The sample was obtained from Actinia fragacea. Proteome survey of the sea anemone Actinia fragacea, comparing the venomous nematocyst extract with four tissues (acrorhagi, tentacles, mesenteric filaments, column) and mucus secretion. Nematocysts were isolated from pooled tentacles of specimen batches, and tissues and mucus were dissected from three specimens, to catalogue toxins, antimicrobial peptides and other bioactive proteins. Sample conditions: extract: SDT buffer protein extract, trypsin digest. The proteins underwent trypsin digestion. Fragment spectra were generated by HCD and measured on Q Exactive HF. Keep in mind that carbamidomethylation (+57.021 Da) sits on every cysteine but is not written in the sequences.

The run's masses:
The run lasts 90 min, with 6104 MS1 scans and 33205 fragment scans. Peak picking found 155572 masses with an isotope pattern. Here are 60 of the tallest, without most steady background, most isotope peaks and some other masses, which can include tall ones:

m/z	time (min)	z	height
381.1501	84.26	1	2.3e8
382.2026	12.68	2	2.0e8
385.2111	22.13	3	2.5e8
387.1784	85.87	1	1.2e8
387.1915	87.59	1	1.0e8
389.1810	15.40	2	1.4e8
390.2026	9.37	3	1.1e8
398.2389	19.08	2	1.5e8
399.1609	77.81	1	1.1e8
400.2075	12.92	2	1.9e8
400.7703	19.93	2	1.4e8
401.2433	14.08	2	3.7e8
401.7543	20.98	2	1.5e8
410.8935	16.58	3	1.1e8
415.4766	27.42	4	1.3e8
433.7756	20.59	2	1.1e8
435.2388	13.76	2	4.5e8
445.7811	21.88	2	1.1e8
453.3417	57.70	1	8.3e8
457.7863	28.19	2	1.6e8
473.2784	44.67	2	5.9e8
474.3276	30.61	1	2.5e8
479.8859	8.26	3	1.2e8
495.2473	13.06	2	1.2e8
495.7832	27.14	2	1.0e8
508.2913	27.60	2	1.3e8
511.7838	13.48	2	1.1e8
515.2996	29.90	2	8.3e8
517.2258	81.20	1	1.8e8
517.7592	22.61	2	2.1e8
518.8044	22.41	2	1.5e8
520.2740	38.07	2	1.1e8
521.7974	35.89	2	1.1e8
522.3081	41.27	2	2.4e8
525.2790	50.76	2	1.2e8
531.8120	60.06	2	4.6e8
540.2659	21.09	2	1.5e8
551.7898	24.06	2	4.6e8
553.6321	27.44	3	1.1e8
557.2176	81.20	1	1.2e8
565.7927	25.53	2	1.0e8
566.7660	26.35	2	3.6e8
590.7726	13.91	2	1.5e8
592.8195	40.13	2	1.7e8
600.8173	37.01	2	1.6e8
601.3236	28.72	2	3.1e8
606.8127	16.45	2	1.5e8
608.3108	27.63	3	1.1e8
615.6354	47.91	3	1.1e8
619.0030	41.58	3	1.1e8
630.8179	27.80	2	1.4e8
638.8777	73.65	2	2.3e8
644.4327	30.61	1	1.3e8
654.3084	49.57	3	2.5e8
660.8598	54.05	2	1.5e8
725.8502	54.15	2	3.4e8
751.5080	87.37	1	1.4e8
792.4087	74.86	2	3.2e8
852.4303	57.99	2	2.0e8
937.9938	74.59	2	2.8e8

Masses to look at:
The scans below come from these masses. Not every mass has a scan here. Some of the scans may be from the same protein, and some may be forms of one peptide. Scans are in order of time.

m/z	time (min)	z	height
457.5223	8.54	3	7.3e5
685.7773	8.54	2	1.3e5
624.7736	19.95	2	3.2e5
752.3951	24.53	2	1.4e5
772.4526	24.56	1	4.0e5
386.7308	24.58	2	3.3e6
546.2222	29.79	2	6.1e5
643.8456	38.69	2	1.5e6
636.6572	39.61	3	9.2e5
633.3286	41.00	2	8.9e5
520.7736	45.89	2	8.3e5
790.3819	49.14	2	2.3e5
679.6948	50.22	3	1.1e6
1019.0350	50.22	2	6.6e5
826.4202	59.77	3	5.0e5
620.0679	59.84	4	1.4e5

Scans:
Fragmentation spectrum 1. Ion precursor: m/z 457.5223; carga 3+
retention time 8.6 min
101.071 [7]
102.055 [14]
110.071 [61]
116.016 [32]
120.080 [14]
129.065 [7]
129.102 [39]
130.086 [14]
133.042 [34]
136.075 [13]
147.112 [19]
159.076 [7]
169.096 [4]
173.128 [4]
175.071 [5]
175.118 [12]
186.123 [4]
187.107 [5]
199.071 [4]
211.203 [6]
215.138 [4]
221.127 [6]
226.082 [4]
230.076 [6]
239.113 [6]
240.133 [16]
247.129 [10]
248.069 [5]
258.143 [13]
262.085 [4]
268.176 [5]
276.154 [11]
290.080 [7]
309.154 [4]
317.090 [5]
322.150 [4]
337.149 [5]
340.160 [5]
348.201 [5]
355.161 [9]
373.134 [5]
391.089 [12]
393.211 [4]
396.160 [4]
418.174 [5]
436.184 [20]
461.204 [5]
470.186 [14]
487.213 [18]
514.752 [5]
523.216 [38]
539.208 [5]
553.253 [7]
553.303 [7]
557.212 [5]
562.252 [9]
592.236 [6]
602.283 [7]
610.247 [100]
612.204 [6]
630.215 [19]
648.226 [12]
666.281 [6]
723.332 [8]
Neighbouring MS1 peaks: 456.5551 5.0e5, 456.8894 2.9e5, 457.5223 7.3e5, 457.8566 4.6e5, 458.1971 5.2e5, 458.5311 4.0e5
Ion assignments: 147.112 y1 +K; 276.154 y2 +E; 436.184 y3 +C; 523.216 y4 +S; 610.247 y5 +S; 723.332 y6 +L; 557.212 y9^2 +DDC; 258.143 b2 +EK; 648.226 b5 +DDC; 129.102 y1-H2O; 130.086 y1-NH3; 418.174 y3-H2O; 592.236 y5-H2O; 240.133 b2-H2O; 355.161 b3-H2O; 470.186 b4-H2O; 630.215 b5-H2O; 102.055 a1; 175.071 internal-SS; 248.069 internal-SC; 262.085 internal-CE-CO; 290.080 internal-CE; 391.089 internal-DDC; 133.042 Imm-C(cam)
Potential peptides:
1) EKDDCLSSCEK (0.99)

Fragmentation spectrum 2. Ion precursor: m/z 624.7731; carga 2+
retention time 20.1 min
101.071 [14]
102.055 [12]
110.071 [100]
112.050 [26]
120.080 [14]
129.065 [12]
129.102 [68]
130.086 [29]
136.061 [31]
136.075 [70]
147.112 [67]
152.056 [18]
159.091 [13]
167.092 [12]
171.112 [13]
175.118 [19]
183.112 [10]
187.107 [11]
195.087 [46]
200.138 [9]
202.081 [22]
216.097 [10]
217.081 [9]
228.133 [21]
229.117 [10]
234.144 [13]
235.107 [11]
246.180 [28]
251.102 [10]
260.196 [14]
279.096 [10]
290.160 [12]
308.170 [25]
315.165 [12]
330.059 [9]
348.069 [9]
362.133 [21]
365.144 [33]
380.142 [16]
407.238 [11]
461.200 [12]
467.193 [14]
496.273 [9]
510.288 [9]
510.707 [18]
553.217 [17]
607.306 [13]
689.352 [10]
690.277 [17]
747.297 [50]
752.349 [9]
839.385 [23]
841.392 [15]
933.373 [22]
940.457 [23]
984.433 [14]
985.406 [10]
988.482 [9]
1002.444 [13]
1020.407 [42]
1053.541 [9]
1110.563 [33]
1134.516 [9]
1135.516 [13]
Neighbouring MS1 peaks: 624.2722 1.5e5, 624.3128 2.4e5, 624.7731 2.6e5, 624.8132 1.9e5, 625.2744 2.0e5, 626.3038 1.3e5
Ion assignments: 175.118 y1 +R; 553.217 y4 +SMC; 690.277 y5 +H; 747.297 y6 +G; 933.373 y7 +W; 467.193 y7^2; 1020.407 y8 +S; 510.707 y8^2; 129.065 b2 +GA; 228.133 b3 +V; 315.165 b4 +S; 365.144 y6-H2O^2; 101.071 a2; 200.138 a3; 110.071 Imm-H; 159.091 Imm-W
Potential peptides:
1) GAVSWGHSMCR at M+1 (0.99)

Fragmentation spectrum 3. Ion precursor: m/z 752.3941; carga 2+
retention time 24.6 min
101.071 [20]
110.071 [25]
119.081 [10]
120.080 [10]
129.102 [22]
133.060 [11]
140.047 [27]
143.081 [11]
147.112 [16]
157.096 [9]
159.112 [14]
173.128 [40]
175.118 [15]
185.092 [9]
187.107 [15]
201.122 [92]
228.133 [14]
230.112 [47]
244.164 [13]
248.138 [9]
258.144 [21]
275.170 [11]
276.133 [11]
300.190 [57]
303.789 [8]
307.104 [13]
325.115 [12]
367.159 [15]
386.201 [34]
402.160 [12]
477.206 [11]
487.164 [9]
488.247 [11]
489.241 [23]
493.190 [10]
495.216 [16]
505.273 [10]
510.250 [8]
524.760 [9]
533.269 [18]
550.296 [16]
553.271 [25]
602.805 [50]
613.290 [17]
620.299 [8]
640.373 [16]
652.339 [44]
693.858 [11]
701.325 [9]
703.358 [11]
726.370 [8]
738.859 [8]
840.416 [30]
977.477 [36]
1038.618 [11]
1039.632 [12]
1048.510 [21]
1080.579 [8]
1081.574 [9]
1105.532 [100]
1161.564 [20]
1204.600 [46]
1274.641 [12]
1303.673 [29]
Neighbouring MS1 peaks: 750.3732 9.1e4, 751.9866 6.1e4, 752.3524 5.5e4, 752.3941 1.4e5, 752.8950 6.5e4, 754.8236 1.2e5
Ion assignments: 175.118 y1 +R; 613.290 y5; 726.370 y6 +L; 840.416 y7 +N; 977.477 y8 +H; 489.241 y8^2; 1048.510 y9 +A; 524.760 y9^2; 1105.532 y10 +G; 553.271 y10^2; 1204.600 y11 +V; 602.805 y11^2; 1303.673 y12 +V; 652.339 y12^2; 201.122 b2 +TV; 300.190 b3 +V; 173.128 a2; 129.102 internal-VG-CO; 157.096 internal-VG; 228.133 internal-NL; 110.071 Imm-H
Potential peptides:
1) TVVVGAHNLYSSTR (0.99)

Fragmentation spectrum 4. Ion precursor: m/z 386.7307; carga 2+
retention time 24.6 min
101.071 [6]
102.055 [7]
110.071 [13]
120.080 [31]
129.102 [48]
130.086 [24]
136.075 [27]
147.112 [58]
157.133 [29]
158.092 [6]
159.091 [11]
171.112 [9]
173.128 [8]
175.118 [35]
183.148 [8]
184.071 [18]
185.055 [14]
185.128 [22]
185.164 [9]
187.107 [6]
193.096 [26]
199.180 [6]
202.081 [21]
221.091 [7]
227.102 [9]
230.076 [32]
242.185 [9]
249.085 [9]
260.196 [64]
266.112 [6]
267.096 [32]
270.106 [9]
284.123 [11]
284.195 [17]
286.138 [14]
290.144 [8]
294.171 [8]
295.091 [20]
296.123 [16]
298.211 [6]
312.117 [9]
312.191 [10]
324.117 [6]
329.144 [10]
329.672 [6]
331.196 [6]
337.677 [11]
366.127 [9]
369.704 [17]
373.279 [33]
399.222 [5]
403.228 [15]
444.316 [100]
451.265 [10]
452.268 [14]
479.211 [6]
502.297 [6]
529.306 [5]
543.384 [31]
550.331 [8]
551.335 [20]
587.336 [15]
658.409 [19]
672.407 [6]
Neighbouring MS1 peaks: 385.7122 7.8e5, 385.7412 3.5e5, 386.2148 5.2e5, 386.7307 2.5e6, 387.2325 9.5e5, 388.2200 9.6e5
Ion assignments: 147.112 y1 +K; 260.196 y2 +L; 373.279 y3 +L; 444.316 y4 +A; 543.384 y5 +V; 658.409 y6 +D; 230.076 b2 +ND; 329.144 b3 +V; 129.102 y1-H2O; 130.086 y1-NH3; 242.185 y2-H2O; 312.117 b3-NH3; 202.081 a2; 284.195 internal-VAL; 286.138 internal-DVA; 298.211 internal-ALL; 399.222 internal-DVAL
Potential peptides:
1) NDVALLK (0.99)

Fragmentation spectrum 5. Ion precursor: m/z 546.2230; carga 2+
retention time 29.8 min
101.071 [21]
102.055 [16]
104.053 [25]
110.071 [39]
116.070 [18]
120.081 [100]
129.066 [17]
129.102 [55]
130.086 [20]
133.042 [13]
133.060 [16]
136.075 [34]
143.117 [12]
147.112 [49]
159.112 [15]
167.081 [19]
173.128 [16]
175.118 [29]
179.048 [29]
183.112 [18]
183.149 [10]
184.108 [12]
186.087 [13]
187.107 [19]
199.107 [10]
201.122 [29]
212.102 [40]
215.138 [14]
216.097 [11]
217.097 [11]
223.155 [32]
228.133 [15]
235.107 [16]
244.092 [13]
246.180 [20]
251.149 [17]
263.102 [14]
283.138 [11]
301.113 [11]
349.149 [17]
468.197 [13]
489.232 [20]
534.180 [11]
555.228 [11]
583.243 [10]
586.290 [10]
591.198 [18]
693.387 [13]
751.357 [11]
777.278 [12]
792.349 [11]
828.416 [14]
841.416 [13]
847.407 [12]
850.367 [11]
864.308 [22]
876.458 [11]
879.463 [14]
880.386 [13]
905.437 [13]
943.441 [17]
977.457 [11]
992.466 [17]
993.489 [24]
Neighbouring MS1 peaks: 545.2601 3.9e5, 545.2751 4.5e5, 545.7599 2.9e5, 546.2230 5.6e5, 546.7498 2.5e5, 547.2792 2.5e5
Ion assignments: 179.048 y1 +C; 534.180 y4 +HSM; 591.198 y5 +G; 777.278 y6 +W; 864.308 y7 +S; 129.066 b2 +GA; 228.133 b3 +V; 101.071 a2; 104.053 Imm-M; 110.071 Imm-H; 133.042 Imm-C(cam)
Potential peptides:
1) GAVSWGHSMC (0.90)

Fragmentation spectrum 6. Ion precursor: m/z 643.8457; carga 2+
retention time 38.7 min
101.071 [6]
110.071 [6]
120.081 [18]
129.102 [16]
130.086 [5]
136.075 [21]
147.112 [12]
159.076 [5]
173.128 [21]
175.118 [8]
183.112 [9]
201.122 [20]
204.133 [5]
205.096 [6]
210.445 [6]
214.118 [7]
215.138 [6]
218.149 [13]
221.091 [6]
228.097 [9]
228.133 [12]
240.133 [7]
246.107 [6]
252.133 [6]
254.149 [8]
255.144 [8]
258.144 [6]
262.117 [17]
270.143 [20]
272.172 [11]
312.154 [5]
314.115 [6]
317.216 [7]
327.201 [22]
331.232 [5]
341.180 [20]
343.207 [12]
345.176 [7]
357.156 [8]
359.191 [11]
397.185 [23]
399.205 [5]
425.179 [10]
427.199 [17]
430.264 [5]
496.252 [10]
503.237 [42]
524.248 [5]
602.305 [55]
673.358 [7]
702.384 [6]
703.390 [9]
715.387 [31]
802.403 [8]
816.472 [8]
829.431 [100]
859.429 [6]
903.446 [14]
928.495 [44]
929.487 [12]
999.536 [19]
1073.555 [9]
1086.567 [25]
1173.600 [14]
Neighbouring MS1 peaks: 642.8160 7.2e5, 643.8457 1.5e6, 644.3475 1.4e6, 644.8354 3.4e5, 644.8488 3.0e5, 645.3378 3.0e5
Ion assignments: 175.118 y1 +R; 272.172 y2 +P; 343.207 y3 +A; 503.237 y4 +C; 602.305 y5 +V; 715.387 y6 +L; 829.431 y7 +N; 928.495 y8 +V; 999.536 y9 +A; 1086.567 y10 +S; 1173.600 y11 +S; 201.122 b2 +LS; 359.191 b4 +SA; 255.144 y2-NH3; 183.112 b2-H2O; 270.143 b3-H2O; 341.180 b4-H2O; 173.128 a2; 159.076 internal-SA; 214.118 internal-VN; 228.097 internal-SSA-H2O; 228.133 internal-NL; 240.133 internal-SAV-H2O; 246.107 internal-SSA; 258.144 internal-SAV; 327.201 internal-VNL; 345.176 internal-SSAV
Potential peptides:
1) LSSAVNLVCAPR (0.99)

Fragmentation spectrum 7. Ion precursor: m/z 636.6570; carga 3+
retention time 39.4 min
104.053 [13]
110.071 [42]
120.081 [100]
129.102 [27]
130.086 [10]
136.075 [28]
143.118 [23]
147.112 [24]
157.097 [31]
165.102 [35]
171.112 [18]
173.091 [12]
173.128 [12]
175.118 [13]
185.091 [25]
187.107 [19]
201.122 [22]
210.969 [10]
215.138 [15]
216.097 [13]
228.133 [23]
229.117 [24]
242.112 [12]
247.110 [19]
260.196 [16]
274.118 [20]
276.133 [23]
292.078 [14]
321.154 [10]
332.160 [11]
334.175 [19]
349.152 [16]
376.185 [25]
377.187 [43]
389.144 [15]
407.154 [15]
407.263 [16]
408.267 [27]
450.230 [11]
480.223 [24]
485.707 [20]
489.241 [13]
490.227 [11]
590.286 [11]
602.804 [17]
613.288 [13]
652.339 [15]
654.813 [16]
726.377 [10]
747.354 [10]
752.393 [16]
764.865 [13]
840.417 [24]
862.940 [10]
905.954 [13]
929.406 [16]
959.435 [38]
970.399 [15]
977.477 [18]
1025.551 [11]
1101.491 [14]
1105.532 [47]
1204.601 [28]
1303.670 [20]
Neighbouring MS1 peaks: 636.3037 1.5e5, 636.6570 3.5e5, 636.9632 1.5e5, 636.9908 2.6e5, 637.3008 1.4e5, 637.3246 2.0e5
Compared with scan 3, the neutral mass is about 404.18 Da heavier. The peaks in common include scan 3's y7, y8, y8^2, y10, y11, y11^2, y12 and y12^2.
Ion assignments: 175.118 y1 +R; 450.230 y4 +SST; 613.288 y5 +Y; 726.377 y6 +L; 840.417 y7 +N; 977.477 y8 +H; 489.241 y8^2; 1105.532 y10 +GA; 1204.601 y11 +V; 602.804 y11^2; 1303.670 y12 +V; 652.339 y12^2; 752.393 y14^2 +TV; 905.954 y17^2 +SGY; 185.091 b2 +PS; 242.112 b3 +G; 764.865 b15-NH3^2; 157.097 a2; 228.133 internal-VGA; 110.071 Imm-H; 136.075 Imm-Y
Potential peptides:
1) PSGYTVVVGAHNLYSSTR (0.99)

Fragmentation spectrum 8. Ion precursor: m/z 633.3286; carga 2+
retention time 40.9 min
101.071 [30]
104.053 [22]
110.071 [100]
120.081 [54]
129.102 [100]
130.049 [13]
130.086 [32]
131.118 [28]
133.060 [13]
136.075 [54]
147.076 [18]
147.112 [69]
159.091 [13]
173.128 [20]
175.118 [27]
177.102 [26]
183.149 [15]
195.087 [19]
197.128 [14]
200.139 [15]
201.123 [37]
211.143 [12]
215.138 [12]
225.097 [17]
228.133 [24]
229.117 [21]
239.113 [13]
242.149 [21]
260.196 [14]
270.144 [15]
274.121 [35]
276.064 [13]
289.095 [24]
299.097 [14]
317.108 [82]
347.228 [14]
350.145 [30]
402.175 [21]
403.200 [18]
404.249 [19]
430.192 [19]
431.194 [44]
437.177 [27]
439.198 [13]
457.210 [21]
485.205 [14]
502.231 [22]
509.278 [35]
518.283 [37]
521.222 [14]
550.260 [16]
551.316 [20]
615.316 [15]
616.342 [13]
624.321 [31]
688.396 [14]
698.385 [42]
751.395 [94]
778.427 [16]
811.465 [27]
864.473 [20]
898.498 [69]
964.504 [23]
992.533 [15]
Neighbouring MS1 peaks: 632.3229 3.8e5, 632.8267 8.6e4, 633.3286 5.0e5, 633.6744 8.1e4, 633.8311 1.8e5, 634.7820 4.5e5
Ion assignments: 147.112 y1 +K; 260.196 y2 +L; 347.228 y3 +S; 404.249 y4 +G; 551.316 y5 +F; 698.385 y6 +F; 811.465 y7 +I; 898.498 y8 +S; 518.283 y9^2 +H; 129.102 y1-H2O; 130.086 y1-NH3; 509.278 y9-H2O^2; 350.145 b3-H2O; 437.177 b4-H2O; 550.260 b5-H2O; 624.321 parent-H2O^2; 439.198 internal-FFGS; 110.071 Imm-H; 120.081 Imm-F
Potential peptides:
1) ETHSIFFGSLK (0.99)

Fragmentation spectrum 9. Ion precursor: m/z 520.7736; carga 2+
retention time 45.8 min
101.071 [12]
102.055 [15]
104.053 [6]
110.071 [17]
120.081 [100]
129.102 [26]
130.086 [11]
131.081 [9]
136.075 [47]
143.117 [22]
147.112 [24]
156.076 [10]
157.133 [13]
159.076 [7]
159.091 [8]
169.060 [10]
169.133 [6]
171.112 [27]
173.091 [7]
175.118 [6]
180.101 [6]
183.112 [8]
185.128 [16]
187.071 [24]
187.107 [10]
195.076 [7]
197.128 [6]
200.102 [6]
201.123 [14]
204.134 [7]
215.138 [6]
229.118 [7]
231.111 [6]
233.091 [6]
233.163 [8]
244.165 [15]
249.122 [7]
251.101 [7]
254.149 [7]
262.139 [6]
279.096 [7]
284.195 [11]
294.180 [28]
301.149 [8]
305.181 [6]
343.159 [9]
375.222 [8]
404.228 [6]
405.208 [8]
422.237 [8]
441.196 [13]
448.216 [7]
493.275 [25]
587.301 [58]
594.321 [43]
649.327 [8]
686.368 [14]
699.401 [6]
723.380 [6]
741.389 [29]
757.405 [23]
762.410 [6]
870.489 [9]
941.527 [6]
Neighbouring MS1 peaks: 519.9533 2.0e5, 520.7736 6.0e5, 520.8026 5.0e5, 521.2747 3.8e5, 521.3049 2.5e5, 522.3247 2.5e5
Ion assignments: 147.112 y1 +K; 294.180 y2 +F; 422.237 y3 +Q; 493.275 y4 +A; 594.321 y5 +T; 741.389 y6 +F; 187.071 b2 +EG; 129.102 y1-H2O; 130.086 y1-NH3; 404.228 y3-H2O; 405.208 y3-NH3; 723.380 y6-H2O; 169.060 b2-H2O; 102.055 a1; 159.076 a2; 301.149 internal-TAQ; 448.216 internal-FTAQ; 101.071 Imm-Q; 120.081 Imm-F
Potential peptides:
1) EGLFTAQFK (0.99)

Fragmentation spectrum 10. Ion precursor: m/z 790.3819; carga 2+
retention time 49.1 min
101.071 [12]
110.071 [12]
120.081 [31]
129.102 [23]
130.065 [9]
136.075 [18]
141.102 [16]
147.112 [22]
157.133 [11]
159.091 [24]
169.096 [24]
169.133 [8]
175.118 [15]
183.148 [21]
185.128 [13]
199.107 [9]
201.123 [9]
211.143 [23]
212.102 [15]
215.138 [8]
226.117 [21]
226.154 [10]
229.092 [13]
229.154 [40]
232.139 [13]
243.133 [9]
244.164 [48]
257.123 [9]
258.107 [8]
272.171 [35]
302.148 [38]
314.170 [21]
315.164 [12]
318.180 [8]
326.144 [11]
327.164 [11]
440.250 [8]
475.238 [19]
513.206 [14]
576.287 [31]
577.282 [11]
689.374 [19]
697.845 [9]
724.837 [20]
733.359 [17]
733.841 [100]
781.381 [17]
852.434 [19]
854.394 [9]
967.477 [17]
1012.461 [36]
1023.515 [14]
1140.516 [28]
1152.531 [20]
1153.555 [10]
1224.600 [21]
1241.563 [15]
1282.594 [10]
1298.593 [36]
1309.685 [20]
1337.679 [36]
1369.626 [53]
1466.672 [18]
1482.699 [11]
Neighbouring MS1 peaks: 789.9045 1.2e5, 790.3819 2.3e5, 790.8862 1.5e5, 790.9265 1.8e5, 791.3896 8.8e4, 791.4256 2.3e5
Ion assignments: 175.118 y1 +R; 232.139 y2 +G; 475.238 y4 +GW; 576.287 y5 +T; 689.374 y6 +I; 852.434 y7 +Y; 1012.461 y8 +C; 1140.516 y9 +Q; 1241.563 y10 +T; 1298.593 y11 +G; 1369.626 y12 +A; 1466.672 y13 +P; 733.841 y13^2; 211.143 b2 +IP; 440.250 b5 +AGT; 724.837 y13-H2O^2; 183.148 a2; 781.381 parent-H2O^2; 141.102 internal-PA-CO; 169.096 internal-PA; 215.138 internal-IT; 226.117 internal-PAG; 327.164 internal-PAGT; 101.071 Imm-Q; 136.075 Imm-Y; 159.091 Imm-W
Potential peptides:
1) IPAGTQCYITGWGR (0.90)

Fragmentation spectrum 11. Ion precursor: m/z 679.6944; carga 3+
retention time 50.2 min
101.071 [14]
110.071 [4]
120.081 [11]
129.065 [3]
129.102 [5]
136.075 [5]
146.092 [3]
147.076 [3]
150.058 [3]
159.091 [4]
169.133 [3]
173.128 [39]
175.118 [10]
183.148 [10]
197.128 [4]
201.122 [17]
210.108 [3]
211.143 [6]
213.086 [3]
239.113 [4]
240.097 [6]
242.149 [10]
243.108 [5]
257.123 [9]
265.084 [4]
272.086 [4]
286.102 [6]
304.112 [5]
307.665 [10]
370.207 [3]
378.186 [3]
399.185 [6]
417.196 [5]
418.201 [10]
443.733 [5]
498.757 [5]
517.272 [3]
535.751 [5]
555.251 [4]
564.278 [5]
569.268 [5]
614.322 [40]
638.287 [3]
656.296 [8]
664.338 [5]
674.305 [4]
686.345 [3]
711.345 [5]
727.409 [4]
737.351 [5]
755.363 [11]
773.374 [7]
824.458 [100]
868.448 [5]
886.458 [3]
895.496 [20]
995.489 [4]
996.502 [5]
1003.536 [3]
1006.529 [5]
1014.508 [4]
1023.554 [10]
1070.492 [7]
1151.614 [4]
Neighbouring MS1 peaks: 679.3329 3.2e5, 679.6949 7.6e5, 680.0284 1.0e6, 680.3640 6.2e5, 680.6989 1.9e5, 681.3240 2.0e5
Ion assignments: 175.118 y1 +R; 418.201 y4 +AGD; 517.272 y5 +V; 614.322 y6 +P; 307.665 y6^2; 727.409 y7 +L; 824.458 y8 +P; 895.496 y9 +A; 1023.554 y10 +Q; 1151.614 y11 +Q; 201.122 b2 +TV; 674.305 b9; 773.374 b10 +V; 886.458 b11 +L; 1014.508 b12 +Q; 1006.529 y10-NH3; 569.268 b8-H2O; 656.296 b9-H2O; 755.363 b10-H2O; 868.448 b11-H2O; 996.502 b12-H2O; 173.128 a2; 129.065 internal-GA; 169.133 internal-PV-CO; 183.148 internal-PL-CO; 197.128 internal-PV; 211.143 internal-PL; 242.149 internal-LQ; 257.123 internal-QQ; 370.207 internal-LQQ; 101.071 Imm-Q
Potential peptides:
1) TVGGGSGASVLQQAPLPVAGDR (0.99)

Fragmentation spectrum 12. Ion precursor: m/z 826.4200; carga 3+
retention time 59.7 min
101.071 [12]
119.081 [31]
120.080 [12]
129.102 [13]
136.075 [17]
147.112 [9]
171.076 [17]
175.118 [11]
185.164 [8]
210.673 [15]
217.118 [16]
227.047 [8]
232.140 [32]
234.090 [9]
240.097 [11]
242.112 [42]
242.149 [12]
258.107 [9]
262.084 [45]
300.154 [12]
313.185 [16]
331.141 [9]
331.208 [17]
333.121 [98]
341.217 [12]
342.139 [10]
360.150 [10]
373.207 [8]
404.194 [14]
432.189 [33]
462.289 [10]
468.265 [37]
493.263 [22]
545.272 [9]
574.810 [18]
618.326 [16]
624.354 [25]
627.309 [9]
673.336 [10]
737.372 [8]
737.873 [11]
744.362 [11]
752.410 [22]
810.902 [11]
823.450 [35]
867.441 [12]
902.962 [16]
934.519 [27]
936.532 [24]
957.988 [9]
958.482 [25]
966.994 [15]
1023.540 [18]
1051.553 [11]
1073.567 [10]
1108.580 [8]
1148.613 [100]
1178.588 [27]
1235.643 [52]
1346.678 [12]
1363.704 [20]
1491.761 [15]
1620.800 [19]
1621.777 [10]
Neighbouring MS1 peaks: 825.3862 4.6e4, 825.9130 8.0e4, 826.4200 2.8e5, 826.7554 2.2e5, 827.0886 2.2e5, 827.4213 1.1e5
Ion assignments: 175.118 y1 +R; 232.140 y2 +G; 331.208 y3 +V; 468.265 y4 +H; 624.354 y6 +GV; 752.410 y7 +Q; 823.450 y8 +A; 936.532 y9 +I; 1051.553 y10 +D; 1148.613 y11 +P; 574.810 y11^2; 1235.643 y12 +S; 618.326 y12^2; 1363.704 y13 +Q; 1491.761 y14 +Q; 1620.800 y15 +E; 810.902 y15^2; 867.441 y16^2 +I; 902.962 y17^2 +A; 966.994 y18^2 +Q; 1023.540 y19^2 +L; 1108.580 y21^2 +AV; 262.084 b2 +TC; 333.121 b3 +A; 432.189 b4 +V; 545.272 b5 +L; 673.336 b6 +Q; 744.362 b7 +A; 1346.678 y13-NH3; 737.372 y14-H2O^2; 737.873 y14-NH3^2; 957.988 y18-H2O^2; 958.482 y18-NH3^2; 234.090 a2; 404.194 a4; 240.097 internal-EQ-H2O; 242.149 internal-LQ; 258.107 internal-EQ; 300.154 internal-DIA; 313.185 internal-LQA; 331.141 internal-CAV; 341.217 internal-VLQ; 101.071 Imm-Q
Potential peptides:
1) TCAVLQAIEQQSPDIAQGVHVGR (0.99)

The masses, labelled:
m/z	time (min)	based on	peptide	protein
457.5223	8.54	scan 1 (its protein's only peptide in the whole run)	EKDDCLSSCEK	Uncharacterized protein LOC116303303 (A0A6P8INR0) (rests on one peptide)
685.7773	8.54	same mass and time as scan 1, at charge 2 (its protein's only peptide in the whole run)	EKDDCLSSCEK	Uncharacterized protein LOC116303303 (A0A6P8INR0) (rests on one peptide)
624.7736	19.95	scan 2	GAVSWGHSMCR at M+1	Chymotrypsinogen B-like (A0A6P8J8U4)
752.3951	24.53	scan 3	TVVVGAHNLYSSTR	Chymotrypsinogen B-like (A0A6P8J8U4)
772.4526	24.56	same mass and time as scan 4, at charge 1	NDVALLK	Chymotrypsinogen B-like (A0A6P8J8U4)
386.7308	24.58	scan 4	NDVALLK	Chymotrypsinogen B-like (A0A6P8J8U4)
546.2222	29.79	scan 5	GAVSWGHSMC	Chymotrypsinogen B-like (A0A6P8J8U4)
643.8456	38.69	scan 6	LSSAVNLVCAPR	Chymotrypsinogen B-like (A0A6P8J8U4)
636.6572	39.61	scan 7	PSGYTVVVGAHNLYSSTR	Chymotrypsinogen B-like (A0A6P8J8U4)
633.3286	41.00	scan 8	ETHSIFFGSLK	Dolichyl-diphosphooligosaccharide--protein glycosyltransferase 48 kDa subunit (A0A6P8HLG9)
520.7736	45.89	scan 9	EGLFTAQFK	Dolichyl-diphosphooligosaccharide--protein glycosyltransferase 48 kDa subunit (A0A6P8HLG9)
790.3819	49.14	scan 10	IPAGTQCYITGWGR	Chymotrypsinogen B-like (A0A6P8J8U4)
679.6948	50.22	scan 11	TVGGGSGASVLQQAPLPVAGDR	Chymotrypsinogen B-like (A0A6P8J8U4)
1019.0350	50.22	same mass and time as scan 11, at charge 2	TVGGGSGASVLQQAPLPVAGDR	Chymotrypsinogen B-like (A0A6P8J8U4)
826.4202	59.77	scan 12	TCAVLQAIEQQSPDIAQGVHVGR	a variant or close relative of S-adenosylmethionine synthase (A0A6P8IT12)
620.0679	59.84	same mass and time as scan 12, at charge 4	TCAVLQAIEQQSPDIAQGVHVGR	a variant or close relative of S-adenosylmethionine synthase (A0A6P8IT12)

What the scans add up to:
- Scans 2, 3, 4, 5, 6, 7, 10 and 11: 8 peptides of Chymotrypsinogen B-like (LOC116307993, A0A6P8J8U4, Actinia tenebrosa). These scans cover residues 76-93, 116-122, 129-140, 145-180 and 228-238 of its 260 residues.
- Scans 8 and 9: 2 peptides of Dolichyl-diphosphooligosaccharide--protein glycosyltransferase 48 kDa subunit (LOC116293889, A0A6P8HLG9, Actinia tenebrosa). These scans cover residues 41-51 and 356-364 of its 442 residues.